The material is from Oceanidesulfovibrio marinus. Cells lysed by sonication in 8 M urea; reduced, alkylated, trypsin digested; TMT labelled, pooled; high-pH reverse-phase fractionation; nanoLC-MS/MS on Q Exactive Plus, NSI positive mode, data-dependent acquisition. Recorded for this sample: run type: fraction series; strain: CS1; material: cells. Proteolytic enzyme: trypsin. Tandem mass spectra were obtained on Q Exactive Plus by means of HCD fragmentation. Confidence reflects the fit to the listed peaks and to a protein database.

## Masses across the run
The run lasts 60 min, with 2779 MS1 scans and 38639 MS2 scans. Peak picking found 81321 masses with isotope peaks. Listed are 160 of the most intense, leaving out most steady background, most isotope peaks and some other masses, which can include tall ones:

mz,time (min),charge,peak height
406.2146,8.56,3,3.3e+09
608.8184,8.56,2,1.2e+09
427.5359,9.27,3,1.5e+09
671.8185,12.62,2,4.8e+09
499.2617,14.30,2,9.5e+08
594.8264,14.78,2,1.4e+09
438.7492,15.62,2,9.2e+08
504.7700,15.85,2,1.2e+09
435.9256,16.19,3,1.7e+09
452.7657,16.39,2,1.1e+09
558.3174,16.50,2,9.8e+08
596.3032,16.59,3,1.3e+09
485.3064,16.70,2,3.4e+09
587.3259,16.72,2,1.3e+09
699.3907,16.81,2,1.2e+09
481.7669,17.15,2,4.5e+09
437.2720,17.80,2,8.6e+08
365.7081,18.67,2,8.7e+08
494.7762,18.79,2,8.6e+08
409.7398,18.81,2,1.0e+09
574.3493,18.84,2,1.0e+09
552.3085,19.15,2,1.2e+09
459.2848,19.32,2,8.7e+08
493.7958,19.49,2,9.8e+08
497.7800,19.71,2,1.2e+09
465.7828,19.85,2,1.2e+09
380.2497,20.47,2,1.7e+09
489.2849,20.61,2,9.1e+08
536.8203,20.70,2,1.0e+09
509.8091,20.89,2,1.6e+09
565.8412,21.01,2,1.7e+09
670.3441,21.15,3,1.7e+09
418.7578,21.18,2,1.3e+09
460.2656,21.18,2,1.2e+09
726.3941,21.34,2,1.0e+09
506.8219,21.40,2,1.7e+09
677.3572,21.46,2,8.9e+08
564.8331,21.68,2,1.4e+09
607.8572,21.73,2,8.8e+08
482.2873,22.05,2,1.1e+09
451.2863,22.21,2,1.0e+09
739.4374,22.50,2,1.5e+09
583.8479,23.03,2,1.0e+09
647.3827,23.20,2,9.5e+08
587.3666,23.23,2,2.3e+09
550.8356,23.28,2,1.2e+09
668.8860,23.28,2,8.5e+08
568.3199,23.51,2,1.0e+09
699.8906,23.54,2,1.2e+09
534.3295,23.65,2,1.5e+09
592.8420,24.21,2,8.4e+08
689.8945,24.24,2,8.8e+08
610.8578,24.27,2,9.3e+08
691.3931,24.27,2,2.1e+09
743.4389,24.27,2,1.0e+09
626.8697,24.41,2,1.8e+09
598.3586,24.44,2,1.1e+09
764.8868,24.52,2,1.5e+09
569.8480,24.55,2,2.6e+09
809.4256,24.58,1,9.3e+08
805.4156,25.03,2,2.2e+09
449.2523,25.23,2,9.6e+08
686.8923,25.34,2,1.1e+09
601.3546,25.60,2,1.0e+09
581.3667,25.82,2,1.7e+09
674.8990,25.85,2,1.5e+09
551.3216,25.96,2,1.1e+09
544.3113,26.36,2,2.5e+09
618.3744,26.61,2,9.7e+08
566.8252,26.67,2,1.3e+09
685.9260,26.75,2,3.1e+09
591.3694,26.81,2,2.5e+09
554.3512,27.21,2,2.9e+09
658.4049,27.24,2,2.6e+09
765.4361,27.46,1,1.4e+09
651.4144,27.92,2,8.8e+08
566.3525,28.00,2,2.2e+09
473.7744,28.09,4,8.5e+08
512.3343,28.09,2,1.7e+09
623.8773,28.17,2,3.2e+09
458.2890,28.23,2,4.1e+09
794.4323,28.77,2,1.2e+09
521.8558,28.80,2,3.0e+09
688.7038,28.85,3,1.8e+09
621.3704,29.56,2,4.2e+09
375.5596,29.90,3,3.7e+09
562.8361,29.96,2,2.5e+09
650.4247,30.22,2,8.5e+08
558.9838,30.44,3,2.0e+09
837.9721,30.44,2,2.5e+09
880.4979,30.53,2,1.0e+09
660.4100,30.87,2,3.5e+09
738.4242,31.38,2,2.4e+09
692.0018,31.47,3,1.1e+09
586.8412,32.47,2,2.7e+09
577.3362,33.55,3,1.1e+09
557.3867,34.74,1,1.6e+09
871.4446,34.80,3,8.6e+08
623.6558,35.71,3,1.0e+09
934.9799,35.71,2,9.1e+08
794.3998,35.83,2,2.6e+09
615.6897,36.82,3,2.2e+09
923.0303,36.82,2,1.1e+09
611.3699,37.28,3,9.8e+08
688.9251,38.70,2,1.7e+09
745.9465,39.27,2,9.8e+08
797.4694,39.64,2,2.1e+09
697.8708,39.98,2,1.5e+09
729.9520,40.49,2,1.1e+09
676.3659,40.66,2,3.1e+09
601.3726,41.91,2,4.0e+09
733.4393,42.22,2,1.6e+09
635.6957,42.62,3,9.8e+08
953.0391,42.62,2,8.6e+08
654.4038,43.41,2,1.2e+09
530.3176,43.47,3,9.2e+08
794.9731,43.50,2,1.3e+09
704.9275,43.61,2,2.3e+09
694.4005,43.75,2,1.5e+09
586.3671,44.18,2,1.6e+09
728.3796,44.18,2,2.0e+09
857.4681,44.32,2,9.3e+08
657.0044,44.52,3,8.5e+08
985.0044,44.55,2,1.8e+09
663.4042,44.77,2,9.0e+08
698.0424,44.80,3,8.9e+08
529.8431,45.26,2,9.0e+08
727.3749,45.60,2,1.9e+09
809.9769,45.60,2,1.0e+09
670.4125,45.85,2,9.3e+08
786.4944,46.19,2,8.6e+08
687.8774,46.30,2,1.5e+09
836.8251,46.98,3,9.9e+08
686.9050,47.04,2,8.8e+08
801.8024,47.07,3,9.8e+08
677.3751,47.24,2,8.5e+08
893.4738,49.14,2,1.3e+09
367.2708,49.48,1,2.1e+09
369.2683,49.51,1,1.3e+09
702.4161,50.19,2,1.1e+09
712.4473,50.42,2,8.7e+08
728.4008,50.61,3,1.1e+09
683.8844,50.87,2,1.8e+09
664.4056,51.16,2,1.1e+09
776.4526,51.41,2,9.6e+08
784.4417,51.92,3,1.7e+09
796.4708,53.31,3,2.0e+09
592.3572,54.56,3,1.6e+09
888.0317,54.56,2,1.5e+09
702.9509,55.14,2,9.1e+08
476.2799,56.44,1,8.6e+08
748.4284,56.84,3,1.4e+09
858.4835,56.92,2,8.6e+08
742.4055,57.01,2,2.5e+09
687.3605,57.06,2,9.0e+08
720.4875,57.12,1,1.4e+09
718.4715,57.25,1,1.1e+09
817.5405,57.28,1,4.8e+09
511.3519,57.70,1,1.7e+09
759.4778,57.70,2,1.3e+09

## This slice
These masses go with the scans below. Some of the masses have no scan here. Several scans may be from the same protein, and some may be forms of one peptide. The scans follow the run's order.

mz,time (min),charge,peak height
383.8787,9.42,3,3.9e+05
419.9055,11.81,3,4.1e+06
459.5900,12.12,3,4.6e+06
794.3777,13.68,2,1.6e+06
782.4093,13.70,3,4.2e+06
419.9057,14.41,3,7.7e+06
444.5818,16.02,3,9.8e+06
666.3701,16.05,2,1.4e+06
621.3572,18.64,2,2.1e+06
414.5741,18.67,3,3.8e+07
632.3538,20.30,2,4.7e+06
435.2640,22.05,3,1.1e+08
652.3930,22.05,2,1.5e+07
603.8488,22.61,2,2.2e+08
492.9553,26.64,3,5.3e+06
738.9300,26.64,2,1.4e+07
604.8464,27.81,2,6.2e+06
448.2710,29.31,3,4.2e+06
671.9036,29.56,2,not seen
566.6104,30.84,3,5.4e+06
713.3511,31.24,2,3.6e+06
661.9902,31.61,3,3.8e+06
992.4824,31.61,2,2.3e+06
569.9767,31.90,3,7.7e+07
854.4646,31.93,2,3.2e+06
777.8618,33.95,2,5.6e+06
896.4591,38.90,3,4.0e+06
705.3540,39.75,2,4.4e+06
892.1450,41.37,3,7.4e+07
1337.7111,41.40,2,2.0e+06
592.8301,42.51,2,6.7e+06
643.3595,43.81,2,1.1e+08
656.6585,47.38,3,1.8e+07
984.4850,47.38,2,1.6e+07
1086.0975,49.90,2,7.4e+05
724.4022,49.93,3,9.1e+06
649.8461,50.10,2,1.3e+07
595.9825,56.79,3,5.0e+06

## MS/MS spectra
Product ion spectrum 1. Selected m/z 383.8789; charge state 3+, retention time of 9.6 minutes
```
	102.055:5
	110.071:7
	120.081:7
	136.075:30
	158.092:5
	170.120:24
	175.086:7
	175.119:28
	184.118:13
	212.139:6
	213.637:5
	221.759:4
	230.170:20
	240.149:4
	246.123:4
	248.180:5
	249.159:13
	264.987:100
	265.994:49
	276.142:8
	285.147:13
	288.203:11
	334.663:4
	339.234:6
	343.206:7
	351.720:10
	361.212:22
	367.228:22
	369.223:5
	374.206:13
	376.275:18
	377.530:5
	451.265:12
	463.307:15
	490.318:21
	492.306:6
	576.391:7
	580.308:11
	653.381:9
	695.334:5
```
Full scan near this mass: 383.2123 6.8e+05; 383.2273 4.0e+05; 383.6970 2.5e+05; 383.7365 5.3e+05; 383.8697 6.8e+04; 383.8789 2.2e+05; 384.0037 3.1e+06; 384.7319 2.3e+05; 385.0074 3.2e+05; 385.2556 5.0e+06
Peptide call: (+229.16)-HDGELPPR
Est. probability: 0.95
From: Phosphoribosylformylglycinamidine synthase subunit PurL (purL, A0ABX6NF98)
Annotation: 175.119: y_1 | 369.223: y_3 | 367.228: b_1 | 184.118: b_1++ | 334.663: b_4++ | 158.092: y_1-NH3 | 339.234: a_1 | 102.055: Imm-E | 110.071: Imm-H | 230.170: intact tag

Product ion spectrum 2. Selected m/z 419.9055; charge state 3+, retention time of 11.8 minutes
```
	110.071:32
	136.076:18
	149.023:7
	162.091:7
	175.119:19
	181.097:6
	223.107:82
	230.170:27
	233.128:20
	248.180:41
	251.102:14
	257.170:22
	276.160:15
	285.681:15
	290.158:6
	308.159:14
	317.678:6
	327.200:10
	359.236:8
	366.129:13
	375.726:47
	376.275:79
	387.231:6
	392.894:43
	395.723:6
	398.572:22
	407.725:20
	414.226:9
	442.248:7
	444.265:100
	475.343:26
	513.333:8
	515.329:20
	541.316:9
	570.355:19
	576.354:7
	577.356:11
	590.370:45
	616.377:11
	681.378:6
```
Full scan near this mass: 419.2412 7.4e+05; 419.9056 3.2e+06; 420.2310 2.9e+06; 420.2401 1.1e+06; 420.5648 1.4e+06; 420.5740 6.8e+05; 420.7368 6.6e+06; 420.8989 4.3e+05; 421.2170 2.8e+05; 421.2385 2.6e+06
Peptide call: (+229.16)-VDPM(+15.99)GHK(+229.16)
Est. probability: 0.99
From: Phosphoribosylformylglycinamidine synthase subunit PurL (purL, A0ABX6NF98)
Annotation: 376.275: y_1 | 513.333: y_2 | 257.170: y_2++ | 570.355: y_3 | 285.681: y_3++ | 407.725: y_5++ | 444.265: b_2 | 541.316: b_3 | 375.726: y_5-CH4SO++ | 681.378: b_5-CH4SO | 398.572: prec-CH4SO+++ | 414.226: prec-NH3+++ | 110.071: Imm-H | 230.170: intact tag

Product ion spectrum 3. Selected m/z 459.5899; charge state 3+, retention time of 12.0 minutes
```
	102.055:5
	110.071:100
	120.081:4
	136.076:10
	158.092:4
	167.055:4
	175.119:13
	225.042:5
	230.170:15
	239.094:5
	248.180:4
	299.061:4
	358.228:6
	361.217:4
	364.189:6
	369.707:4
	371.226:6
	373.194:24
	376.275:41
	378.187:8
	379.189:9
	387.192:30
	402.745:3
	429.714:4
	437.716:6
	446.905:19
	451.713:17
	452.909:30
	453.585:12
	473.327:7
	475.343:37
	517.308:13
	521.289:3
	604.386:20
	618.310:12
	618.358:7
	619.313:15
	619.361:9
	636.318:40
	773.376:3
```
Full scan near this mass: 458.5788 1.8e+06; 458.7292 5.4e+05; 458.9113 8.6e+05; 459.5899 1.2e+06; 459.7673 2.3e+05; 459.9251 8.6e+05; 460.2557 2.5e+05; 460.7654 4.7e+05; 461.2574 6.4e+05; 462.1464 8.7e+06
Peptide call: (+229.16)-QYDHEVK(+229.16)
Est. probability: 0.99
From: Phosphoribosylformylglycinamidine synthase subunit PurL (purL, A0ABX6NF98)
Annotation: 376.275: y_1 | 475.343: y_2 | 604.386: y_3 | 371.226: y_4++ | 358.228: b_1 | 521.289: b_2 | 636.318: b_3 | 773.376: b_4 | 387.192: b_4++ | 451.713: b_5++ | 618.310: b_3-H2O | 378.187: b_4-H2O++ | 453.585: prec-H2O+++ | 102.055: Imm-E | 110.071: Imm-H | 136.076: Imm-Y | 230.170: intact tag

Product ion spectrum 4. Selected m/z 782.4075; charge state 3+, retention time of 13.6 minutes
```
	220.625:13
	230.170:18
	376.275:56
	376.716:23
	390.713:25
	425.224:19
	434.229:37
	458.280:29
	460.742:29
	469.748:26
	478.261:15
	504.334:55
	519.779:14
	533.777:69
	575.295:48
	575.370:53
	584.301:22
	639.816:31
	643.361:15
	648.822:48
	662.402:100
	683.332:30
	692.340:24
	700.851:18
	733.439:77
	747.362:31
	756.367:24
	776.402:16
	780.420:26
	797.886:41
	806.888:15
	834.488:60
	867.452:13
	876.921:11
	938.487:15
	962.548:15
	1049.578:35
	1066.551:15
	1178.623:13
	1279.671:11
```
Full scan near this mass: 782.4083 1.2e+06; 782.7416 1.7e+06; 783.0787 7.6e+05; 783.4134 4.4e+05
Peptide call: (+229.16)-LDQGHSAQTESQTASAQK(+229.16)
Est. probability: 0.99
From: Transcriptional regulator (DQK91_06235, A0A6P1ZJ36)
Annotation: 376.275: y_1 | 504.334: y_2 | 575.370: y_3 | 662.402: y_4 | 733.439: y_5 | 834.488: y_6 | 962.548: y_7 | 1049.578: y_8 | 1178.623: y_9 | 1279.671: y_10 | 458.280: b_2 | 643.361: b_4 | 780.420: b_5 | 390.713: b_5++ | 867.452: b_6 | 434.229: b_6++ | 938.487: b_7 | 469.748: b_7++ | 1066.551: b_8 | 533.777: b_8++ | 584.301: b_9++ | 648.822: b_10++ | 692.340: b_11++ | 756.367: b_12++ | 806.888: b_13++ | 425.224: b_6-H2O++ | 460.742: b_7-H2O++ | 575.295: b_9-H2O++ | 639.816: b_10-H2O++ | 683.332: b_11-H2O++ | 747.362: b_12-H2O++ | 797.886: b_13-H2O++ | 876.921: b_15-H2O++ | 776.402: prec-H2O+++ | 230.170: intact tag

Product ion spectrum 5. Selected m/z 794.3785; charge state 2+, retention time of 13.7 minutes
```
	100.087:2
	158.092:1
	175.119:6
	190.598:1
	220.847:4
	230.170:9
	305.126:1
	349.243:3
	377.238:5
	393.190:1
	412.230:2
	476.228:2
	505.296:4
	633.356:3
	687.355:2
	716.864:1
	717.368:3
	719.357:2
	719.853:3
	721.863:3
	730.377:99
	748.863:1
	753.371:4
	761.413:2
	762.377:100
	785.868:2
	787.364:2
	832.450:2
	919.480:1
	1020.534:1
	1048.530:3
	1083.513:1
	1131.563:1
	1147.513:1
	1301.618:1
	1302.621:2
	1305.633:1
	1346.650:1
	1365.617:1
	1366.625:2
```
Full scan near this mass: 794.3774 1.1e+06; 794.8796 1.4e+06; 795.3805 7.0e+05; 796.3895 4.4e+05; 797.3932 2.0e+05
Peptide call: (+229.16)-FQQQASEM(+15.99)AM(+15.99)R
Est. probability: 0.90
From: Outer membrane protein assembly factor BamD (DQK91_06850, A0A6P1ZJD9)
Annotation: 175.119: y_1 | 393.190: y_3 | 377.238: b_1 | 505.296: b_2 | 633.356: b_3 | 761.413: b_4 | 832.450: b_5 | 919.480: b_6 | 1048.530: b_7 | 158.092: y_1-NH3 | 305.126: y_2-NH3 | 476.228: y_4-CH4SO | 1147.513: y_10-CH4SO | 1131.563: b_8-CH4SO | 349.243: a_1 | 1020.534: a_7 | 762.377: prec-CH4SO++ | 785.868: prec-NH3++ | 230.170: intact tag

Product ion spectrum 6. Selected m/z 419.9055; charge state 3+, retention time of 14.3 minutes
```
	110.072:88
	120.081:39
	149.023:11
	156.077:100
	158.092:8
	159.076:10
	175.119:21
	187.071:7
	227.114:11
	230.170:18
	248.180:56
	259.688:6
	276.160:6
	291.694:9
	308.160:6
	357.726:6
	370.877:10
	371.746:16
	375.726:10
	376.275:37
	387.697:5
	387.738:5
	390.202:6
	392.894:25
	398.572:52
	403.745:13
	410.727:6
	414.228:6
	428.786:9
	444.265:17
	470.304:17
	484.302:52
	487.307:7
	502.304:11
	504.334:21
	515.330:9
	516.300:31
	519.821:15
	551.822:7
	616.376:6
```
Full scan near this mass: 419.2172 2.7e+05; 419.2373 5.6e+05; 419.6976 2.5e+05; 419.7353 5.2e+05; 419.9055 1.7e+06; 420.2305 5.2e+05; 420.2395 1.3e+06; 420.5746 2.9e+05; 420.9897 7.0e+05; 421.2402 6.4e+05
Peptide call: (+229.16)-VDPM(+15.99)GHK(+229.16)
Est. probability: 0.85
Close rivals: something else (confidence 0.15)
From: Phosphoribosylformylglycinamidine synthase subunit PurL (purL, A0ABX6NF98)
Annotation: 376.275: y_1 | 444.265: b_2 | 398.572: prec-CH4SO+++ | 414.228: prec-NH3+++ | 110.072: Imm-H | 230.170: intact tag

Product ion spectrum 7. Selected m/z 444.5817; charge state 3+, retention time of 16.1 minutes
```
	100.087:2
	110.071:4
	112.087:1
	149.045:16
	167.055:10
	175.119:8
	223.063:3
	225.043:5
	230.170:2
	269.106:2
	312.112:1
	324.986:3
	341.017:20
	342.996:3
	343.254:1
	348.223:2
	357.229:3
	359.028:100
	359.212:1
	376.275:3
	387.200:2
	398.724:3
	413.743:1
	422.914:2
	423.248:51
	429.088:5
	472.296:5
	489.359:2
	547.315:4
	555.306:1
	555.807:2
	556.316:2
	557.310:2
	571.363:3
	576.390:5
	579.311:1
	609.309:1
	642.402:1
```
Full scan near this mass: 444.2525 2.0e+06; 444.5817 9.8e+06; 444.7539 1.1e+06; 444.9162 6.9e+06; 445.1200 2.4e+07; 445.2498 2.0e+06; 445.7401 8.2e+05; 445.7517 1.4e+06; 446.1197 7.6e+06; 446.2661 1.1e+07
Peptide call: (+229.16)-IEVAM(+15.99)RPDR
Est. probability: 0.90
From: Phosphoribosylformylglycinamidine synthase subunit PurL (purL, A0ABX6NF98)
Annotation: 175.119: y_1 | 387.200: y_3 | 343.254: b_1 | 472.296: b_2 | 571.363: b_3 | 642.402: b_4 | 579.311: b_8++ | 423.248: prec-CH4SO+++ | 112.087: Imm-R-NH3 | 230.170: intact tag

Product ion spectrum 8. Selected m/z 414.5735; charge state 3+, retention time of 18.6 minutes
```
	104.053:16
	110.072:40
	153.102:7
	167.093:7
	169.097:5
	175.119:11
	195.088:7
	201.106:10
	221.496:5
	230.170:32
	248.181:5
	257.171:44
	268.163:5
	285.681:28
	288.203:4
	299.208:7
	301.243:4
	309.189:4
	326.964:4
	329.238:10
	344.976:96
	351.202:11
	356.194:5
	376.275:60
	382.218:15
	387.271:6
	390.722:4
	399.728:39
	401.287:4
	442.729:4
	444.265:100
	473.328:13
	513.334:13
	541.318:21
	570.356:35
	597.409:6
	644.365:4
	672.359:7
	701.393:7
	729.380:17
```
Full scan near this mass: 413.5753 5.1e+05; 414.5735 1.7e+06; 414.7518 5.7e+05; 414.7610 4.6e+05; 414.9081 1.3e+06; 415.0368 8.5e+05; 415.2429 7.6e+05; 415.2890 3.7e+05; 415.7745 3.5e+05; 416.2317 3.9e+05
Relative to scan 2, this peptide measures about 16.00 Da lighter. Recurring here: that scan's b_2, b_3, y_1, y_2, y_2++, y_3 and y_3++. Moved by the same mass, divided by the ion's charge: that scan's y_5++ to 399.728.
Peptide call: (+229.16)-VDPMGHK(+229.16)
Est. probability: 0.99
From: Phosphoribosylformylglycinamidine synthase subunit PurL (purL, A0ABX6NF98)
Annotation: 376.275: y_1 | 513.334: y_2 | 257.171: y_2++ | 570.356: y_3 | 285.681: y_3++ | 701.393: y_4 | 351.202: y_4++ | 399.728: y_5++ | 329.238: b_1 | 444.265: b_2 | 541.318: b_3 | 672.359: b_4 | 729.380: b_5 | 301.243: a_1 | 644.365: a_4 | 167.093: int GH-CO | 195.088: int GH | 104.053: Imm-M | 110.072: Imm-H | 230.170: intact tag

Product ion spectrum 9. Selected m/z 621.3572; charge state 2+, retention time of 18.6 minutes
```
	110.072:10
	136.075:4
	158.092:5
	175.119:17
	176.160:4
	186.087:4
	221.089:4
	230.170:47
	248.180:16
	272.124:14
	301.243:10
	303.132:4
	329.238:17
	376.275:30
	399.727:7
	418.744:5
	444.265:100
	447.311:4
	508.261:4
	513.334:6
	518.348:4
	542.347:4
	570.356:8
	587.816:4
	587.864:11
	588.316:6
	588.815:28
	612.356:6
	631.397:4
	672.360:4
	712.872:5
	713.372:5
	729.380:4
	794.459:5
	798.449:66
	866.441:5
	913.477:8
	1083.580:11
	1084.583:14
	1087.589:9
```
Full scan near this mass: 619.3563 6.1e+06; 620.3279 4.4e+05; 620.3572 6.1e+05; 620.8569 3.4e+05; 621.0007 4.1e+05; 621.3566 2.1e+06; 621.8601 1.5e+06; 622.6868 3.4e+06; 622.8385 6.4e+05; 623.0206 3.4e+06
The same neutral mass as scan 8, in a different charge state and at about the same time. Shared peaks include that scan's b_1, b_2, b_4, b_5, y_1, y_2, y_3 and y_5++.
Peptide call: (+229.16)-VDPMGHK(+229.16)
Est. probability: 0.98
From: Phosphoribosylformylglycinamidine synthase subunit PurL (purL, A0ABX6NF98)
Annotation: 376.275: y_1 | 513.334: y_2 | 570.356: y_3 | 798.449: y_5 | 399.727: y_5++ | 913.477: y_6 | 329.238: b_1 | 444.265: b_2 | 672.360: b_4 | 729.380: b_5 | 866.441: b_6 | 301.243: a_1 | 612.356: prec-H2O++ | 110.072: Imm-H | 230.170: intact tag

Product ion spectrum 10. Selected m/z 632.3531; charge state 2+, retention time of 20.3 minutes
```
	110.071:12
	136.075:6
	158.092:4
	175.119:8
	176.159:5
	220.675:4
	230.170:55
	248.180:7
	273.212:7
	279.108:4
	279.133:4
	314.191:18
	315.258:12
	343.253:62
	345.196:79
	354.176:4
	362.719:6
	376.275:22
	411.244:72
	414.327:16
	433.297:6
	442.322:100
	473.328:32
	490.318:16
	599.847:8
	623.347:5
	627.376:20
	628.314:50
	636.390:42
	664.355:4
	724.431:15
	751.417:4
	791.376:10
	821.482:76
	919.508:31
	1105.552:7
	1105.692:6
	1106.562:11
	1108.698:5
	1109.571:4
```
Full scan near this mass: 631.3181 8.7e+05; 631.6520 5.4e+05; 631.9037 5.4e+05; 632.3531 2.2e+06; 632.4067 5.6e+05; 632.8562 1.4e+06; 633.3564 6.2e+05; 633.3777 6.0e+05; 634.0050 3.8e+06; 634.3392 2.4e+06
Peptide call: (+229.16)-DPADYPK(+229.16)
Est. probability: 0.99
From: corrinoid adenosyltransferase (DQK91_18305, A0A6P1ZF57)
Annotation: 376.275: y_1 | 473.328: y_2 | 636.390: y_3 | 751.417: y_4 | 919.508: y_6 | 345.196: b_1 | 628.314: b_4 | 791.376: b_5 | 623.347: prec-H2O++ | 136.075: Imm-Y | 230.170: intact tag
Probable co-eluting peptide: (+229.16)-LVPPHGGK(+229.16), 2+, precursor 631.90. Ions: 433.297: y_2 | 442.322: b_2 | 490.318: y_3 | 627.376: y_4 | 724.431: y_5 | 821.482: y_6

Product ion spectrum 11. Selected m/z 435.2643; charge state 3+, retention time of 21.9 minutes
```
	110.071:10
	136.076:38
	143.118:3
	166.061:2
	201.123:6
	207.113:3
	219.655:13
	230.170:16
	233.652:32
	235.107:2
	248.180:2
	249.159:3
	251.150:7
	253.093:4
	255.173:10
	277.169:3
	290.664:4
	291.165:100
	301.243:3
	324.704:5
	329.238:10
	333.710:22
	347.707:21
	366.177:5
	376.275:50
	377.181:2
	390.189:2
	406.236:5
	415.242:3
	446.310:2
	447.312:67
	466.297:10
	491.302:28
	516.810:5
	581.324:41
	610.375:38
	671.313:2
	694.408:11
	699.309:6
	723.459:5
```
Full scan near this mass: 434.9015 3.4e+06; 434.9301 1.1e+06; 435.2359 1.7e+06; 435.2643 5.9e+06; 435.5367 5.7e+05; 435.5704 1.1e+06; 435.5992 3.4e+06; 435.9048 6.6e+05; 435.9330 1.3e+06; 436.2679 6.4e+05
Peptide call: (+229.16)-VHDLYAK(+229.16)
Est. probability: 0.99
From: Uncharacterized protein (DQK91_14095, A0A6P1ZE46)
Annotation: 376.275: y_1 | 447.312: y_2 | 610.375: y_3 | 723.459: y_4 | 329.238: b_1 | 466.297: b_2 | 233.652: b_2++ | 581.324: b_3 | 291.165: b_3++ | 694.408: b_4 | 347.707: b_4++ | 301.243: a_1 | 207.113: int YA-CO | 235.107: int YA | 253.093: int HD | 366.177: int HDL | 110.071: Imm-H | 136.076: Imm-Y | 230.170: intact tag

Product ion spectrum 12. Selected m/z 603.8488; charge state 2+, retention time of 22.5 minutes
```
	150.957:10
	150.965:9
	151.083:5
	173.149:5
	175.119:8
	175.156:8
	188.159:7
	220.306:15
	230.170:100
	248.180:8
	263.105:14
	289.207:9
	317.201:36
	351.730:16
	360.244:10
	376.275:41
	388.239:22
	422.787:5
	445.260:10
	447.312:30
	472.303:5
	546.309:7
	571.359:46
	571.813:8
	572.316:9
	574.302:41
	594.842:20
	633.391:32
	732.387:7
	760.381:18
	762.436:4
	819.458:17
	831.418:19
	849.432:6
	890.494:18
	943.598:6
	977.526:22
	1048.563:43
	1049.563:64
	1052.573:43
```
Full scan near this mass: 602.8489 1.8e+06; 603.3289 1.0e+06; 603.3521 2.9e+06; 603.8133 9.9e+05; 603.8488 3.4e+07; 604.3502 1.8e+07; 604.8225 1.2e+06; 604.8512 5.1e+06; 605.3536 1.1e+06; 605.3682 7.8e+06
Peptide call: (+229.16)-SAGEWAK(+229.16)
Est. probability: 0.99
From: Phosphoribosylformylglycinamidine synthase subunit PurL (purL, A0ABX6NF98)
Annotation: 376.275: y_1 | 447.312: y_2 | 633.391: y_3 | 762.436: y_4 | 819.458: y_5 | 890.494: y_6 | 317.201: b_1 | 388.239: b_2 | 445.260: b_3 | 574.302: b_4 | 760.381: b_5 | 831.418: b_6 | 289.207: a_1 | 360.244: a_2 | 546.309: a_4 | 732.387: a_5 | 594.842: prec-H2O++ | 230.170: intact tag

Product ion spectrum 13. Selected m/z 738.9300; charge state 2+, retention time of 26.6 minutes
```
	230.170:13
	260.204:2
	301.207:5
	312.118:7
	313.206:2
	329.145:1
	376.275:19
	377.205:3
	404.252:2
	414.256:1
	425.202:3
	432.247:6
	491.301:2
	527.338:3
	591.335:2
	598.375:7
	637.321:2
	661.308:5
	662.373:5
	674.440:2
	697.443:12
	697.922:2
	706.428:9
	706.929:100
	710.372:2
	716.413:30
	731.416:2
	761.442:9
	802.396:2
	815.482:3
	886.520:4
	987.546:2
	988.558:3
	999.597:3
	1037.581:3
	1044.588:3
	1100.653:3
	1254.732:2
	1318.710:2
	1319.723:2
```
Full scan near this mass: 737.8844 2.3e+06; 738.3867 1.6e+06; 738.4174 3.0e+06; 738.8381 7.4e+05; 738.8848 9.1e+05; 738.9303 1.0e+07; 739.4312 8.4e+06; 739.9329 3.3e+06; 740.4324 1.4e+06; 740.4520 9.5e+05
Peptide call: (+229.16)-M(+15.99)TLAVPQDK(+229.16)
Est. probability: 0.99
From: Phosphoribosylformylglycinamidine synthase subunit PurL (purL, A0ABX6NF98)
Annotation: 376.275: y_1 | 491.301: y_2 | 716.413: y_4 | 815.482: y_5 | 886.520: y_6 | 999.597: y_7 | 1100.653: y_8 | 377.205: b_1 | 591.335: b_3 | 662.373: b_4 | 761.442: b_5 | 414.256: b_2-CH4SO | 527.338: b_3-CH4SO | 598.375: b_4-CH4SO | 697.443: b_5-CH4SO | 1037.581: b_8-CH4SO | 706.929: prec-CH4SO++ | 230.170: intact tag

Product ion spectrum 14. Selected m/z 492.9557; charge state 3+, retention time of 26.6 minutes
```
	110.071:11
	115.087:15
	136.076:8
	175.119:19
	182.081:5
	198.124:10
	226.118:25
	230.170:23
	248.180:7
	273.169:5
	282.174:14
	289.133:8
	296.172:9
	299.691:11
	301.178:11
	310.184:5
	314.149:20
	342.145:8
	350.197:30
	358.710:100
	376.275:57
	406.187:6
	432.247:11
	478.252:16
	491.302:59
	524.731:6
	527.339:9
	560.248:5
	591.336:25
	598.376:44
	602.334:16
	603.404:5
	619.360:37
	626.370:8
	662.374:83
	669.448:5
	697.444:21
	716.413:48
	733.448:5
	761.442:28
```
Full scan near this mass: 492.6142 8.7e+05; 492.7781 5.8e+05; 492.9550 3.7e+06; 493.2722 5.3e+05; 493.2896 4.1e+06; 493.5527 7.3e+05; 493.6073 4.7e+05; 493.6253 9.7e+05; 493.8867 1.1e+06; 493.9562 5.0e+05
Same neutral mass as scan 13, at another charge and at about the same time. The peaks in common include scan 13's b_3, b_4, b_5, y_1, y_2 and y_4.
Peptide call: (+229.16)-M(+15.99)TLAVPQDK(+229.16)
Est. probability: 0.99
From: Phosphoribosylformylglycinamidine synthase subunit PurL (purL, A0ABX6NF98)
Annotation: 376.275: y_1 | 491.302: y_2 | 619.360: y_3 | 310.184: y_3++ | 716.413: y_4 | 358.710: y_4++ | 478.252: b_2 | 591.336: b_3 | 662.374: b_4 | 761.442: b_5 | 602.334: y_3-NH3 | 301.178: y_3-H2O++ | 350.197: y_4-NH3++ | 527.339: b_3-CH4SO | 598.376: b_4-CH4SO | 697.444: b_5-CH4SO | 733.448: a_5 | 198.124: int PQ-CO | 226.118: int PQ | 230.170: intact tag

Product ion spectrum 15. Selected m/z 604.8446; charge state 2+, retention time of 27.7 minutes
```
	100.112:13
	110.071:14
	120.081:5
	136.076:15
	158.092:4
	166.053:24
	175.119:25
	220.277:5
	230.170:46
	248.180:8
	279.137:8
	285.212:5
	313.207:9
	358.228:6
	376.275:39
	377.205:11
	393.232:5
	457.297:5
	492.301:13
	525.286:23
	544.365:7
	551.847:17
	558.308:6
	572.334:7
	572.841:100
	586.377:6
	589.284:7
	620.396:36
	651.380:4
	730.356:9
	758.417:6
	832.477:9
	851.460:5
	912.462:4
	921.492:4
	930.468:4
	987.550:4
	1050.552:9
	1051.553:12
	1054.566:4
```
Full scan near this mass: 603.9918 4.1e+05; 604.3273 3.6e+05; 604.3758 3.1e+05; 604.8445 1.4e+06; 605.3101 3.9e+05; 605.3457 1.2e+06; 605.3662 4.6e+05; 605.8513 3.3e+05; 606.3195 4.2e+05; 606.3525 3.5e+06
Peptide call: (+229.16)-QAELSYLR
Est. probability: 0.90
From: Outer membrane protein assembly factor BamD (DQK91_06850, A0A6P1ZJD9)
Annotation: 175.119: y_1 | 651.380: y_5 | 851.460: y_7 | 358.228: b_1 | 558.308: b_3 | 758.417: b_5 | 921.492: b_6 | 158.092: y_1-NH3 | 136.076: Imm-Y | 230.170: intact tag

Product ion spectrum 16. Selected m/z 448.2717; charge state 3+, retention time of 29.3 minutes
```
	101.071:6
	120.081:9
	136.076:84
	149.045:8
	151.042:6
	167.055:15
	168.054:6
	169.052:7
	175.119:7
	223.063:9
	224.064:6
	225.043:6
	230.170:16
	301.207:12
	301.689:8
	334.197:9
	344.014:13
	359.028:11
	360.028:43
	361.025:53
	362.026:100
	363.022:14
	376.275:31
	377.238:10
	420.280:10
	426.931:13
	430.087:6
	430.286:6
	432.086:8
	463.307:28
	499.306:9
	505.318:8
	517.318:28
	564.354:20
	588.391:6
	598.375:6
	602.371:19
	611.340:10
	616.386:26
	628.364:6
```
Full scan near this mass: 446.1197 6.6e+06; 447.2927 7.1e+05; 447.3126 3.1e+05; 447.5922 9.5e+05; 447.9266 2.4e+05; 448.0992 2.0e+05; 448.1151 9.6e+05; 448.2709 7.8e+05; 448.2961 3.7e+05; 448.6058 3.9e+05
Peptide call: (+229.16)-SLSVYTSK(+229.16)
Est. probability: 0.99
From: Phosphoribosylformylglycinamidine synthase subunit PurL (purL, A0ABX6NF98)
Annotation: 376.275: y_1 | 463.307: y_2 | 564.354: y_3 | 430.286: b_2 | 517.318: b_3 | 616.386: b_4 | 499.306: b_3-H2O | 598.375: b_4-H2O | 588.391: a_4 | 136.076: Imm-Y | 230.170: intact tag

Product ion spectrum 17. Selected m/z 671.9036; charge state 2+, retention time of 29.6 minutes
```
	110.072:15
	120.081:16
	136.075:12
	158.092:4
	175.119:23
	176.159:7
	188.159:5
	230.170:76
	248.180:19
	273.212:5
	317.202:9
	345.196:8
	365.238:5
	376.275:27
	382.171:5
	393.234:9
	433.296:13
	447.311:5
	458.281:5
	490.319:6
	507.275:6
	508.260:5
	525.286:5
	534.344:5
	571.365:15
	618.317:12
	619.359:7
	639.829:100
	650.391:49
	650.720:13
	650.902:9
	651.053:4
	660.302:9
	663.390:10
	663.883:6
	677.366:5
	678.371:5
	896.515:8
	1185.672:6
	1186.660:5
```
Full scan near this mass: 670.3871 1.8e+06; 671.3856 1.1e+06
Peptide call: (+229.16)-SLSVYTSK(+229.16)
Est. probability: 0.60
Close rivals: something else (confidence 0.40)
From: Phosphoribosylformylglycinamidine synthase subunit PurL (purL, A0ABX6NF98), if the peptide is right
Annotation: 376.275: y_1 | 317.202: b_1 | 663.390: prec-NH3++ | 136.075: Imm-Y | 230.170: intact tag

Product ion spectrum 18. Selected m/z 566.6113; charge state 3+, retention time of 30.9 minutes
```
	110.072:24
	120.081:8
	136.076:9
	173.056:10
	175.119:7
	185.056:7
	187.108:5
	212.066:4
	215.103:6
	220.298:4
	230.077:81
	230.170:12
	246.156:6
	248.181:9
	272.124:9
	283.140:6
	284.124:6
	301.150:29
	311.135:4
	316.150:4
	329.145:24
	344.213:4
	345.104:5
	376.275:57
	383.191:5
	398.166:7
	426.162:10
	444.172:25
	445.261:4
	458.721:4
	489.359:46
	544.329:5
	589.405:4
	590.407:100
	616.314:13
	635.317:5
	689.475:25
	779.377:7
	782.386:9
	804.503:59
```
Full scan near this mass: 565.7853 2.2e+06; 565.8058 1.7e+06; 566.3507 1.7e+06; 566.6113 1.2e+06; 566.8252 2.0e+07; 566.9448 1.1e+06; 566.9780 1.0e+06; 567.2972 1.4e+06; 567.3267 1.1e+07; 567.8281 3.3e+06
Peptide call: (+229.16)-DGVDYHFVTMER
Est. probability: 0.90
From: Guanylate kinase (gmk, A0A6P1ZA89)
Annotation: 175.119: y_1 | 635.317: y_5 | 782.386: y_6 | 616.314: b_4 | 779.377: b_5 | 458.721: b_6++ | 110.072: Imm-H | 120.081: Imm-F | 136.076: Imm-Y | 230.170: intact tag

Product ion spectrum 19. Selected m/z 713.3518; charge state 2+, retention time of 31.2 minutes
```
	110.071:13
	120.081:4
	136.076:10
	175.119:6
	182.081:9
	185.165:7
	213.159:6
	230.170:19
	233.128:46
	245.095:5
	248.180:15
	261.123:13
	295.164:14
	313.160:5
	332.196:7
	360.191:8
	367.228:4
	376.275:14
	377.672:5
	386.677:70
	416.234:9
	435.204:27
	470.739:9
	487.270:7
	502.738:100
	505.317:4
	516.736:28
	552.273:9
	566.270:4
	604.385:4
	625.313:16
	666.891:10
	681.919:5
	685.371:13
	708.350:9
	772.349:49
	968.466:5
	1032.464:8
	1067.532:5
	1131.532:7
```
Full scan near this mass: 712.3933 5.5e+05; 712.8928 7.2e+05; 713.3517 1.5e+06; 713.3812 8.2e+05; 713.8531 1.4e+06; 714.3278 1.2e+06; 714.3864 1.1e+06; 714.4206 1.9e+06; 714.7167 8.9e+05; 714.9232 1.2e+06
Peptide call: (+229.16)-HEEM(+15.99)PYVLY
Est. probability: 0.99
From: Outer membrane protein assembly factor BamD (DQK91_06850, A0A6P1ZJD9)
Annotation: 182.081: y_1 | 295.164: y_2 | 367.228: b_1 | 625.313: b_3 | 772.349: b_4 | 386.677: b_4++ | 435.204: b_5++ | 1032.464: b_6 | 516.736: b_6++ | 1131.532: b_7 | 566.270: b_7++ | 708.350: b_4-CH4SO | 377.672: b_4-H2O++ | 968.466: b_6-CH4SO | 1067.532: b_7-CH4SO | 185.165: int VL-CO | 213.159: int VL | 233.128: int PY-CO | 245.095: int M(+15.99)P | 261.123: int PY | 360.191: int PYV | 110.071: Imm-H | 136.076: Imm-Y | 230.170: intact tag

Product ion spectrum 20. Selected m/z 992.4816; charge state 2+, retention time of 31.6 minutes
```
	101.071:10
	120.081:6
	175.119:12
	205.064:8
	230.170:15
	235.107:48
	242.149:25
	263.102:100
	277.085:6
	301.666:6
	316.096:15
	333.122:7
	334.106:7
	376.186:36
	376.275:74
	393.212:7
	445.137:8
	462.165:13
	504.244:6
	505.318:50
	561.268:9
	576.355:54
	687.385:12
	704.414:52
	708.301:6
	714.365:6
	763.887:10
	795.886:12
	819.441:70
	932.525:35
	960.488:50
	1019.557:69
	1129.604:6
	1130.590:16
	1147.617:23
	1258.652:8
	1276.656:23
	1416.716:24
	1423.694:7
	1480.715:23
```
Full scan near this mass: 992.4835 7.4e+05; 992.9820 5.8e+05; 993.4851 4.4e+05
Peptide call: DFLQGM(+15.99)EQSLDQAEK(+229.16)
Est. probability: 0.99
From: Uncharacterized protein (DQK91_14095, A0A6P1ZE46)
Annotation: 376.275: y_1 | 505.318: y_2 | 576.355: y_3 | 704.414: y_4 | 819.441: y_5 | 932.525: y_6 | 1019.557: y_7 | 1147.617: y_8 | 1276.656: y_9 | 1423.694: y_10 | 1480.715: y_11 | 263.102: b_2 | 376.186: b_3 | 504.244: b_4 | 561.268: b_5 | 708.301: b_6 | 687.385: y_4-NH3 | 1129.604: y_8-H2O | 1130.590: y_8-NH3 | 1258.652: y_9-H2O | 1416.716: y_11-CH4SO | 795.886: y_12-H2O++ | 235.107: a_2 | 205.064: int GM(+15.99) | 242.149: int LQ | 277.085: int M(+15.99)E | 316.096: int GM(+15.99)E-H2O | 333.122: int QGM(+15.99) | 334.106: int GM(+15.99)E | 462.165: int QGM(+15.99)E | 101.071: Imm-Q | 120.081: Imm-F | 230.170: intact tag

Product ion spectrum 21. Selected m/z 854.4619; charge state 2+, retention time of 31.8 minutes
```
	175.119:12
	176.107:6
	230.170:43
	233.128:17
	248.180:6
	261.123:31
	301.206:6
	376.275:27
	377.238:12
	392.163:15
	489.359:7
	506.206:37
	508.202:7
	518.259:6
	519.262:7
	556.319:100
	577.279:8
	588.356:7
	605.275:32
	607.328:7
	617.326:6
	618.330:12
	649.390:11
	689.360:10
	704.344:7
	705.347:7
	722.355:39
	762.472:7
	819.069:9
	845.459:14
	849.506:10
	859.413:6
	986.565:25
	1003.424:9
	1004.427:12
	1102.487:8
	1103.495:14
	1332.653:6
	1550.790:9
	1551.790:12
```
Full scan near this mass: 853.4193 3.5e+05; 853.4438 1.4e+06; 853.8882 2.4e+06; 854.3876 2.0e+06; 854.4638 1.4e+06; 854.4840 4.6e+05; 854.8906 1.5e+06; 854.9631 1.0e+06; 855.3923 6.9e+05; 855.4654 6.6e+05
Peptide call: (+229.16)-FTEDHSLC(+57.02)IK(+229.16)
Est. probability: 0.99
From: Phosphoribosylformylglycinamidine synthase subunit PurL (purL, A0ABX6NF98)
Annotation: 376.275: y_1 | 489.359: y_2 | 649.390: y_3 | 762.472: y_4 | 849.506: y_5 | 986.565: y_6 | 377.238: b_1 | 607.328: b_3 | 722.355: b_4 | 859.413: b_5 | 1332.653: b_9 | 704.344: b_4-H2O | 845.459: prec-H2O++ | 230.170: intact tag

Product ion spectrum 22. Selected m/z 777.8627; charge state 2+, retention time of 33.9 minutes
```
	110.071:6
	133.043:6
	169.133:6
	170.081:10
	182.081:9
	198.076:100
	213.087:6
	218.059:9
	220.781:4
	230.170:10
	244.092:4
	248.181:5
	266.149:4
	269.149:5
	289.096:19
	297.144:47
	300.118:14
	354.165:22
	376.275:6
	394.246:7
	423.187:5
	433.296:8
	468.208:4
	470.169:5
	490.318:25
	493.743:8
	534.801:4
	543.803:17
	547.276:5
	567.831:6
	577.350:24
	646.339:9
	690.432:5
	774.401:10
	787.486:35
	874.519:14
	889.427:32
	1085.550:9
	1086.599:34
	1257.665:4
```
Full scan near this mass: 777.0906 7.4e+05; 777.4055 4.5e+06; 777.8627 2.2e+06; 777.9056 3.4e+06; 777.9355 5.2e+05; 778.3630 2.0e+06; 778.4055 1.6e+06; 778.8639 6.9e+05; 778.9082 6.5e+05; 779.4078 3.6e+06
Peptide call: (+229.16)-GEMVQDPVC(+57.02)GAY
Est. probability: 0.85
Close rivals: something else (confidence 0.15)
From: Transcriptional regulator (DQK91_06235, A0A6P1ZJ36)
Annotation: 182.081: y_1 | 470.169: y_4 | 547.276: b_3 | 646.339: b_4 | 774.401: b_5 | 889.427: b_6 | 1085.550: b_8 | 133.043: Imm-C(cam) | 230.170: intact tag

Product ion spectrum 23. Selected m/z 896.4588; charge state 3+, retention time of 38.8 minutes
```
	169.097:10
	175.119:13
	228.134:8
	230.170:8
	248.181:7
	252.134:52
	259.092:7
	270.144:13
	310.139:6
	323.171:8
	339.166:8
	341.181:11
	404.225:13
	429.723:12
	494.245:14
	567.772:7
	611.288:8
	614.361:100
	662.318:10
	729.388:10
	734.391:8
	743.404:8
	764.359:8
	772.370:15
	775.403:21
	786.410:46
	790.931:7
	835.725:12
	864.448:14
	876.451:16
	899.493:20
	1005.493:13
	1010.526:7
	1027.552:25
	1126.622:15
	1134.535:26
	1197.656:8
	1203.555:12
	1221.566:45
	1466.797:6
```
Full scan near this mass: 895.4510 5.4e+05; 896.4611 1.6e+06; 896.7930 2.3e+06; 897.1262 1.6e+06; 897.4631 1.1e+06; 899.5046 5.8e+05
Peptide call: (+229.16)-SSEELTEESPATAVQIGDPITQR
Est. probability: 0.99
From: Phosphoribosylformylglycinamidine synthase subunit PurL (purL, A0ABX6NF98)
Annotation: 175.119: y_1 | 404.225: y_3 | 614.361: y_5 | 729.388: y_6 | 786.410: y_7 | 899.493: y_8 | 1027.552: y_9 | 1126.622: y_10 | 1197.656: y_11 | 1466.797: y_14 | 662.318: b_4 | 775.403: b_5 | 876.451: b_6 | 1005.493: b_7 | 1134.535: b_8 | 1221.566: b_9 | 1010.526: y_9-NH3 | 1203.555: b_9-H2O | 169.097: int PA | 228.134: int VQ | 252.134: int PAT-H2O | 259.092: int EE | 270.144: int PAT | 341.181: int PATA | 230.170: intact tag

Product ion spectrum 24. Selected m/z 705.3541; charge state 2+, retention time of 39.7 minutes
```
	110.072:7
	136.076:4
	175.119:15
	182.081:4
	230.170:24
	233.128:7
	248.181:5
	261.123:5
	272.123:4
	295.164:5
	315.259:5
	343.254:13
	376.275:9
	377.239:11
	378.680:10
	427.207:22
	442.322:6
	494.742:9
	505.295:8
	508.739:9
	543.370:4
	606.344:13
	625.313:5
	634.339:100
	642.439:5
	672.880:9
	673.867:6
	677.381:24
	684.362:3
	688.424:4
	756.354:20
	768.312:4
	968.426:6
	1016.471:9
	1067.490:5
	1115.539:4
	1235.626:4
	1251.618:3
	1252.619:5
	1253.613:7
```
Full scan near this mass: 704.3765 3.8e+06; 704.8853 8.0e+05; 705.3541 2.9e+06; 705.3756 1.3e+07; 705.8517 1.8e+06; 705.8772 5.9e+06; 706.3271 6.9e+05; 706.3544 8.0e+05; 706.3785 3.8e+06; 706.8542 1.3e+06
Compared with scan 19, the neutral mass is about 16.00 Da lighter. The peaks in common include scan 19's b_3, y_1 and y_2. Shifted by that mass, divided by the ion's charge: that scan's b_4 to 756.354, b_4++ to 378.680, b_5++ to 427.207, b_6 to 1016.471, b_6++ to 508.739.
Peptide call: (+229.16)-HEEMPYVLY
Est. probability: 0.99
From: Outer membrane protein assembly factor BamD (DQK91_06850, A0A6P1ZJD9)
Annotation: 182.081: y_1 | 295.164: y_2 | 625.313: b_3 | 756.354: b_4 | 378.680: b_4++ | 427.207: b_5++ | 1016.471: b_6 | 508.739: b_6++ | 1115.539: b_7 | 110.072: Imm-H | 136.076: Imm-Y | 230.170: intact tag

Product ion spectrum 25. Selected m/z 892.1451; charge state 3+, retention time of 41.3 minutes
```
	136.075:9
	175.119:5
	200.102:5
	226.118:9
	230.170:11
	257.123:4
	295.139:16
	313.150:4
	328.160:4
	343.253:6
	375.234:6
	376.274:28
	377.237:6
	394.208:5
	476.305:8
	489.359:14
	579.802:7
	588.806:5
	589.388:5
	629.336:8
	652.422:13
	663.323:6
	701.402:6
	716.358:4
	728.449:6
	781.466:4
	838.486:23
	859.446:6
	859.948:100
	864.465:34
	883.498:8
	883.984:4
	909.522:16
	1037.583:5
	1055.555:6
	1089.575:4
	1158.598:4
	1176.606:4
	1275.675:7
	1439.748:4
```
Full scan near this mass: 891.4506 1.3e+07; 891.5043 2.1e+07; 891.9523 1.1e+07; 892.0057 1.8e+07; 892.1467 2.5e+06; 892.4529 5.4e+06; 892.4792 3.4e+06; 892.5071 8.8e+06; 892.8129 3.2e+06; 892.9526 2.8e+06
Peptide call: (+229.16)-LQETYPQSVYAQQAGEYIK(+229.16)
Est. probability: 0.99
From: Outer membrane protein assembly factor BamD (DQK91_06850, A0A6P1ZJD9)
Annotation: 376.274: y_1 | 489.359: y_2 | 652.422: y_3 | 781.466: y_4 | 838.486: y_5 | 909.522: y_6 | 1037.583: y_7 | 343.253: b_1 | 701.402: b_4 | 864.465: b_5 | 1089.575: b_7 | 1176.606: b_8 | 1275.675: b_9 | 1158.598: b_8-H2O | 200.102: int AQ | 226.118: int PQ | 257.123: int QQ | 295.139: int PQS-H2O | 313.150: int PQS | 328.160: int AQQ | 136.075: Imm-Y | 230.170: intact tag
Probable co-eluting peptide: (+229.16)-LSLANPQLPEDVTR, 2+, precursor 891.50. Ions: 175.119: y_1 | 375.234: y_3 | 716.358: y_6 | 728.449: b_5 | 1439.748: y_13

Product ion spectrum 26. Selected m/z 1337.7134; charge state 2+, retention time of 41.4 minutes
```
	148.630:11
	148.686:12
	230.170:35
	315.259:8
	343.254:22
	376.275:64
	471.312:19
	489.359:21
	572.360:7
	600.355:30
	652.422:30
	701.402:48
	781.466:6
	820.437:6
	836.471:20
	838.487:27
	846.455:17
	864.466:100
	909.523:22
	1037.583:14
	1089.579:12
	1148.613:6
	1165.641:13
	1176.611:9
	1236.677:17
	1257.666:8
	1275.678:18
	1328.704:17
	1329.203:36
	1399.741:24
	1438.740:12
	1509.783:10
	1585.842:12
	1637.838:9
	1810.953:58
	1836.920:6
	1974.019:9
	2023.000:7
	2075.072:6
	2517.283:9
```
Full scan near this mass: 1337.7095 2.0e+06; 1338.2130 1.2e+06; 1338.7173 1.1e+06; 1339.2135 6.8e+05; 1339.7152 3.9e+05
Same neutral mass as scan 25, at another charge and at about the same time. Recurring here: that scan's b_9, y_1, y_2, y_3, y_4, y_5, y_6 and y_7.
Peptide call: (+229.16)-LQETYPQSVYAQQAGEYIK(+229.16)
Est. probability: 0.99
From: Outer membrane protein assembly factor BamD (DQK91_06850, A0A6P1ZJD9)
Annotation: 376.275: y_1 | 489.359: y_2 | 652.422: y_3 | 781.466: y_4 | 838.487: y_5 | 909.523: y_6 | 1037.583: y_7 | 1165.641: y_8 | 1236.677: y_9 | 1399.741: y_10 | 1585.842: y_12 | 1810.953: y_14 | 1974.019: y_15 | 2075.072: y_16 | 343.254: b_1 | 471.312: b_2 | 600.355: b_3 | 701.402: b_4 | 864.466: b_5 | 1089.579: b_7 | 1176.611: b_8 | 1275.678: b_9 | 1438.740: b_10 | 1509.783: b_11 | 1637.838: b_12 | 1836.920: b_14 | 2023.000: b_16 | 1148.613: y_8-NH3 | 846.455: b_5-H2O | 1257.666: b_9-H2O | 315.259: a_1 | 572.360: a_3 | 836.471: a_5 | 1328.704: prec-H2O++ | 1329.203: prec-NH3++ | 230.170: intact tag

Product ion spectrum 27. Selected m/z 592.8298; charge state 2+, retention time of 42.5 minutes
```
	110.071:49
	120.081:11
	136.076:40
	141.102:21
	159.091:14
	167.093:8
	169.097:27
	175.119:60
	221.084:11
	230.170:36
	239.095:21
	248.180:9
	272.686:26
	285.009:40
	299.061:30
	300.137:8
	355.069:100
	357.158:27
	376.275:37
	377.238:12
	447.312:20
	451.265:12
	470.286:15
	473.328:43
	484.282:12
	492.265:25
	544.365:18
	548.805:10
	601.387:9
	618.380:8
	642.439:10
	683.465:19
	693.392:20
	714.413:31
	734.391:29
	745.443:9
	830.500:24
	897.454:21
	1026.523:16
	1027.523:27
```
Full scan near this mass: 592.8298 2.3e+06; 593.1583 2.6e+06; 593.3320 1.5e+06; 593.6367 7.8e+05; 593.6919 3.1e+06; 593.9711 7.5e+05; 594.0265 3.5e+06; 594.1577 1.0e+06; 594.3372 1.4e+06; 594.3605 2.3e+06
Peptide call: (+229.16)-FDLEYIR
Est. probability: 0.99
From: Undecaprenyl-phosphate glucose phosphotransferase (E8L03_20205, A0ABX6NKF9)
Annotation: 175.119: y_1 | 451.265: y_3 | 693.392: y_5 | 377.238: b_1 | 492.265: b_2 | 734.391: b_4 | 897.454: b_5 | 120.081: Imm-F | 136.076: Imm-Y | 230.170: intact tag

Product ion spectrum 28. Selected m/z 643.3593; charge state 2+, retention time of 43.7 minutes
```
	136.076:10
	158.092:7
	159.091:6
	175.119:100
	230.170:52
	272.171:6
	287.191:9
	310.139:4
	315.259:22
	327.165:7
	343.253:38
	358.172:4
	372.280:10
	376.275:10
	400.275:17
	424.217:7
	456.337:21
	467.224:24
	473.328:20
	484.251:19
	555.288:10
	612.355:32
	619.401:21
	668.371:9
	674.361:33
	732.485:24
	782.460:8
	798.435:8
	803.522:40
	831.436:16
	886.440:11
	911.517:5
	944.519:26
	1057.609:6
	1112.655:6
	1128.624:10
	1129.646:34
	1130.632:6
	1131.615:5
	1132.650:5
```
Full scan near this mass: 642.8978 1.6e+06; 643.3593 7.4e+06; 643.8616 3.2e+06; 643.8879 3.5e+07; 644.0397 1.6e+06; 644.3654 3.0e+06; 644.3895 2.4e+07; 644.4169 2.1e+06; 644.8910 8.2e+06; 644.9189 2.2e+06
Peptide call: (+229.16)-GLPDWLAER
Est. probability: 0.99
From: corrinoid adenosyltransferase (DQK91_18305, A0A6P1ZF57)
Annotation: 175.119: y_1 | 674.361: y_5 | 886.440: y_7 | 287.191: b_1 | 400.275: b_2 | 612.355: b_4 | 798.435: b_5 | 911.517: b_6 | 158.092: y_1-NH3 | 358.172: y_3-NH3 | 372.280: a_2 | 159.091: Imm-W | 230.170: intact tag
Probable co-eluting peptide: (+229.16)-ILYLAPPDR, 2+, precursor 643.89. Ions: 456.337: b_2 | 484.251: y_4 | 555.288: y_5 | 619.401: b_3 | 668.371: y_6 | 732.485: b_4 | 803.522: b_5 | 831.436: y_7 | 944.519: y_8 | 1112.655: b_8

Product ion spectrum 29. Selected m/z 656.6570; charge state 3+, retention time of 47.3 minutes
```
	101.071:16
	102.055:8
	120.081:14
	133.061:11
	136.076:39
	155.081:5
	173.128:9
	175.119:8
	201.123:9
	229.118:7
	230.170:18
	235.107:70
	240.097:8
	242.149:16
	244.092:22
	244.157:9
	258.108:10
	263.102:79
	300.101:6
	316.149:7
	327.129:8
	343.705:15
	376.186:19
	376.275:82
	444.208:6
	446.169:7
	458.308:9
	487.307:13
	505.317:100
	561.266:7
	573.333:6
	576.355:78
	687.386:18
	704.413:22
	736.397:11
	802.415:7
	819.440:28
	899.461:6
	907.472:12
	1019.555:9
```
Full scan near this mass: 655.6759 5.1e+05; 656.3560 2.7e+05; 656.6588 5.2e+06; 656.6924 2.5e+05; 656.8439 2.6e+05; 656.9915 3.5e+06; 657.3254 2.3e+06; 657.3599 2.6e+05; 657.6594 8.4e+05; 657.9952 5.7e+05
Against scan 20, the neutral mass is about 16.00 Da lighter. The peaks in common include that scan's b_3, b_5, y_1, y_2, y_3, y_4, y_5 and y_7.
Peptide call: DFLQGMEQSLDQAEK(+229.16)
Est. probability: 0.99
From: Uncharacterized protein (DQK91_14095, A0A6P1ZE46)
Annotation: 376.275: y_1 | 505.317: y_2 | 576.355: y_3 | 704.413: y_4 | 819.440: y_5 | 1019.555: y_7 | 263.102: b_2 | 376.186: b_3 | 561.266: b_5 | 487.307: y_2-H2O | 244.157: y_2-H2O++ | 687.386: y_4-NH3 | 343.705: y_4-H2O++ | 802.415: y_5-NH3 | 235.107: a_2 | 173.128: int SL-CO | 201.123: int SL | 229.118: int LD | 240.097: int EQ-H2O | 242.149: int LQ | 244.092: int DQ | 258.108: int EQ | 316.149: int SLD | 444.208: int QSLD | 446.169: int QGME | 101.071: Imm-Q | 102.055: Imm-E | 120.081: Imm-F | 230.170: intact tag

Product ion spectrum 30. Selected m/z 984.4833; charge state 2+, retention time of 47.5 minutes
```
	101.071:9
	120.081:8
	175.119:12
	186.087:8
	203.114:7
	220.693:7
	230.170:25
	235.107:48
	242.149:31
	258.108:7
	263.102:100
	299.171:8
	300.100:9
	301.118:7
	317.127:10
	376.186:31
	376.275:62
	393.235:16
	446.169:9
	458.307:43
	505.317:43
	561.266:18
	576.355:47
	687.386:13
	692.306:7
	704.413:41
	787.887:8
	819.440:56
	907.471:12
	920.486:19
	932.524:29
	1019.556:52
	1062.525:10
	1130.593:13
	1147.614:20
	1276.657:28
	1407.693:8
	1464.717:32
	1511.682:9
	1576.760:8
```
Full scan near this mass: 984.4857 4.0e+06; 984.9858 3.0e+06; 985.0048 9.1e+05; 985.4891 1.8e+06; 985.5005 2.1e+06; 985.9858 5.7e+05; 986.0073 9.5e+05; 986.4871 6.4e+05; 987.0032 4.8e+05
The same neutral mass as scan 29, in a different charge state and at about the same time. Shared peaks include that scan's b_3, b_5, y_1, y_2, y_3, y_4, y_5 and y_7.
Peptide call: DFLQGMEQSLDQAEK(+229.16)
Est. probability: 0.99
From: Uncharacterized protein (DQK91_14095, A0A6P1ZE46)
Annotation: 376.275: y_1 | 505.317: y_2 | 576.355: y_3 | 704.413: y_4 | 819.440: y_5 | 932.524: y_6 | 1019.556: y_7 | 1147.614: y_8 | 1276.657: y_9 | 1407.693: y_10 | 1464.717: y_11 | 263.102: b_2 | 376.186: b_3 | 561.266: b_5 | 692.306: b_6 | 687.386: y_4-NH3 | 1130.593: y_8-NH3 | 787.887: y_12-H2O++ | 235.107: a_2 | 186.087: int QG | 242.149: int LQ | 258.108: int EQ | 299.171: int LQG | 317.127: int QGM | 446.169: int QGME | 101.071: Imm-Q | 120.081: Imm-F | 230.170: intact tag

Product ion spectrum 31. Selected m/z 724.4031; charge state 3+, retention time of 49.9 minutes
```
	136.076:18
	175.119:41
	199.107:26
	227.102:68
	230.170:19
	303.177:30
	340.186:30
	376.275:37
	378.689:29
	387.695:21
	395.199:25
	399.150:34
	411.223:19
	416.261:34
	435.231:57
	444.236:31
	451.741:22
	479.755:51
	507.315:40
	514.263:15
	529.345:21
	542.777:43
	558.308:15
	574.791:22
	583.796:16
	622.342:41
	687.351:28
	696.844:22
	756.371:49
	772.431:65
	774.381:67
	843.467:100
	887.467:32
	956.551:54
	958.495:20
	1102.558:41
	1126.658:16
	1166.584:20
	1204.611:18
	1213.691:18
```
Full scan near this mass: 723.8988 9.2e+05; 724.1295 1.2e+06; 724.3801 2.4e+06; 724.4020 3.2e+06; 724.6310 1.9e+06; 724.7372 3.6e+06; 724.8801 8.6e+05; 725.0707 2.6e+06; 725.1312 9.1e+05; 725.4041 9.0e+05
Peptide call: (+229.16)-EQAESIASGLLANELIQR
Est. probability: 0.99
From: Phosphoribosylformylglycinamidine synthase subunit PurL (purL, A0ABX6NF98)
Annotation: 175.119: y_1 | 303.177: y_2 | 416.261: y_3 | 529.345: y_4 | 772.431: y_6 | 843.467: y_7 | 956.551: y_8 | 1126.658: y_10 | 1213.691: y_11 | 558.308: b_3 | 687.351: b_4 | 774.381: b_5 | 887.467: b_6 | 958.495: b_7 | 1102.558: b_9 | 756.371: b_5-H2O | 230.170: intact tag

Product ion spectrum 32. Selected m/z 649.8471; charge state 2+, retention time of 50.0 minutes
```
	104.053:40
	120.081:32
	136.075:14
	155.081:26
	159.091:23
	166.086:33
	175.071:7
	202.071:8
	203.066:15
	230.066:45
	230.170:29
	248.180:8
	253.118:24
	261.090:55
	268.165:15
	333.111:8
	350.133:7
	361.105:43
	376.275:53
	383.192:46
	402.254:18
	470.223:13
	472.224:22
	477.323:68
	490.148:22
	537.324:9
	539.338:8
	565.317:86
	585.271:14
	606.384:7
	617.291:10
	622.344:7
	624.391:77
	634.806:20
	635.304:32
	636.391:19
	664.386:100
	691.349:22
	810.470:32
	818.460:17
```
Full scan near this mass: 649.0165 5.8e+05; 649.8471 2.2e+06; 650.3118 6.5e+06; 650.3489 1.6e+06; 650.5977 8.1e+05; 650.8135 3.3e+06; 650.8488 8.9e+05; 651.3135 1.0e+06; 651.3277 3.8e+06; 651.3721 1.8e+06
Peptide call: (+229.16)-TAYVPGLDSF
Est. probability: 0.99
From: Ectoine utilization protein EutC (eutC, A0ABX6NH62)
Annotation: 166.086: y_1 | 253.118: y_2 | 635.304: y_6 | 402.254: b_2 | 565.317: b_3 | 664.386: b_4 | 818.460: b_6 | 350.133: y_3-H2O | 617.291: y_6-H2O | 537.324: a_3 | 636.391: a_4 | 268.165: int PGL | 383.192: int PGLD | 470.223: int PGLDS | 120.081: Imm-F | 136.075: Imm-Y | 230.170: intact tag

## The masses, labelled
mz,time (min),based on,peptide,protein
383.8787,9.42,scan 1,(+229.16)-HDGELPPR,purL
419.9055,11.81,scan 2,(+229.16)-VDPM(+15.99)GHK(+229.16),purL
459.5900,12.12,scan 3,(+229.16)-QYDHEVK(+229.16),purL
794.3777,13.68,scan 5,(+229.16)-FQQQASEM(+15.99)AM(+15.99)R,Outer membrane protein assembly factor BamD (A0A6P1ZJD9)
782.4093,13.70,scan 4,(+229.16)-LDQGHSAQTESQTASAQK(+229.16),Transcriptional regulator (A0A6P1ZJ36)
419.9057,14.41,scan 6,(+229.16)-VDPM(+15.99)GHK(+229.16),purL
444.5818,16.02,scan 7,(+229.16)-IEVAM(+15.99)RPDR,purL
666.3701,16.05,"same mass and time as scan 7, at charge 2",(+229.16)-IEVAM(+15.99)RPDR,purL
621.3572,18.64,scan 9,(+229.16)-VDPMGHK(+229.16),purL
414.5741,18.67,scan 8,(+229.16)-VDPMGHK(+229.16),purL
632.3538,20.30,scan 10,(+229.16)-DPADYPK(+229.16),corrinoid adenosyltransferase (A0A6P1ZF57)
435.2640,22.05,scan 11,(+229.16)-VHDLYAK(+229.16),Uncharacterized protein (A0A6P1ZE46)
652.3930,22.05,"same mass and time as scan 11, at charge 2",(+229.16)-VHDLYAK(+229.16),Uncharacterized protein (A0A6P1ZE46)
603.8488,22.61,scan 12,(+229.16)-SAGEWAK(+229.16),purL
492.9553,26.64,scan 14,(+229.16)-M(+15.99)TLAVPQDK(+229.16),purL
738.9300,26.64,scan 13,(+229.16)-M(+15.99)TLAVPQDK(+229.16),purL
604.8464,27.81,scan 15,(+229.16)-QAELSYLR,Outer membrane protein assembly factor BamD (A0A6P1ZJD9)
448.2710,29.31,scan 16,(+229.16)-SLSVYTSK(+229.16),purL
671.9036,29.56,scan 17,(+229.16)-SLSVYTSK(+229.16) (uncertain),"purL, if the peptide is right"
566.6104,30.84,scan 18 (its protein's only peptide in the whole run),(+229.16)-DGVDYHFVTMER,gmk (rests on one peptide)
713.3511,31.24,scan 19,(+229.16)-HEEM(+15.99)PYVLY,Outer membrane protein assembly factor BamD (A0A6P1ZJD9)
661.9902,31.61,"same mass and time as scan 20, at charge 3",DFLQGM(+15.99)EQSLDQAEK(+229.16),Uncharacterized protein (A0A6P1ZE46)
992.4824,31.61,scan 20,DFLQGM(+15.99)EQSLDQAEK(+229.16),Uncharacterized protein (A0A6P1ZE46)
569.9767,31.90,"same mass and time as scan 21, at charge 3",(+229.16)-FTEDHSLC(+57.02)IK(+229.16),purL
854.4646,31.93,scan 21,(+229.16)-FTEDHSLC(+57.02)IK(+229.16),purL
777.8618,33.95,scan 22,(+229.16)-GEMVQDPVC(+57.02)GAY,Transcriptional regulator (A0A6P1ZJ36)
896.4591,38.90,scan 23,(+229.16)-SSEELTEESPATAVQIGDPITQR,purL
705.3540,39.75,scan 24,(+229.16)-HEEMPYVLY,Outer membrane protein assembly factor BamD (A0A6P1ZJD9)
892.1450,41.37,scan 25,(+229.16)-LQETYPQSVYAQQAGEYIK(+229.16),Outer membrane protein assembly factor BamD (A0A6P1ZJD9)
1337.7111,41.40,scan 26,(+229.16)-LQETYPQSVYAQQAGEYIK(+229.16),Outer membrane protein assembly factor BamD (A0A6P1ZJD9)
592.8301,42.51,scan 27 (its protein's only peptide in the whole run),(+229.16)-FDLEYIR,Undecaprenyl-phosphate glucose phosphotransferase (A0ABX6NKF9) (rests on one peptide)
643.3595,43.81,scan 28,(+229.16)-GLPDWLAER,corrinoid adenosyltransferase (A0A6P1ZF57)
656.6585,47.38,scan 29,DFLQGMEQSLDQAEK(+229.16),Uncharacterized protein (A0A6P1ZE46)
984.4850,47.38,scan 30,DFLQGMEQSLDQAEK(+229.16),Uncharacterized protein (A0A6P1ZE46)
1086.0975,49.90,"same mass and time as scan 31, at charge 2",(+229.16)-EQAESIASGLLANELIQR,purL
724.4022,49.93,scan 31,(+229.16)-EQAESIASGLLANELIQR,purL
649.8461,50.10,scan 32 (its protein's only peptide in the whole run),(+229.16)-TAYVPGLDSF,eutC (rests on one peptide)
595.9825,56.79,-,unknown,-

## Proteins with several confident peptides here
- Scans 1, 2, 3, 6, 7, 8, 9, 12, 13, 14, 16, 21, 23 and 31: 10 peptides of Phosphoribosylformylglycinamidine synthase subunit PurL (purL, A0ABX6NF98). These scans cover residues 5-20, 115-122, 133-150, 155-161, 310-319, 369-376, 465-487, 555-563 and 661-667 of its 1000 residues. Scan 17 may belong here too.
- Scans 4 and 22: 2 peptides of Transcriptional regulator (DQK91_06235, A0A6P1ZJ36). These scans cover residues 40-51 and 82-99 of its 102 residues.
- Scans 5, 15, 19, 24, 25 and 26: 4 peptides of Outer membrane protein assembly factor BamD (DQK91_06850, A0A6P1ZJD9). These scans cover residues 106-114, 144-162 and 212-230 of its 243 residues.
- Scans 10 and 28: 2 peptides of corrinoid adenosyltransferase (DQK91_18305, A0A6P1ZF57). These scans cover residues 66-72 and 154-162 of its 188 residues.
- Scans 11, 20, 29 and 30: 2 peptides of Uncharacterized protein (DQK91_14095, A0A6P1ZE46). These scans cover residues 14-28 and 84-90 of its 96 residues.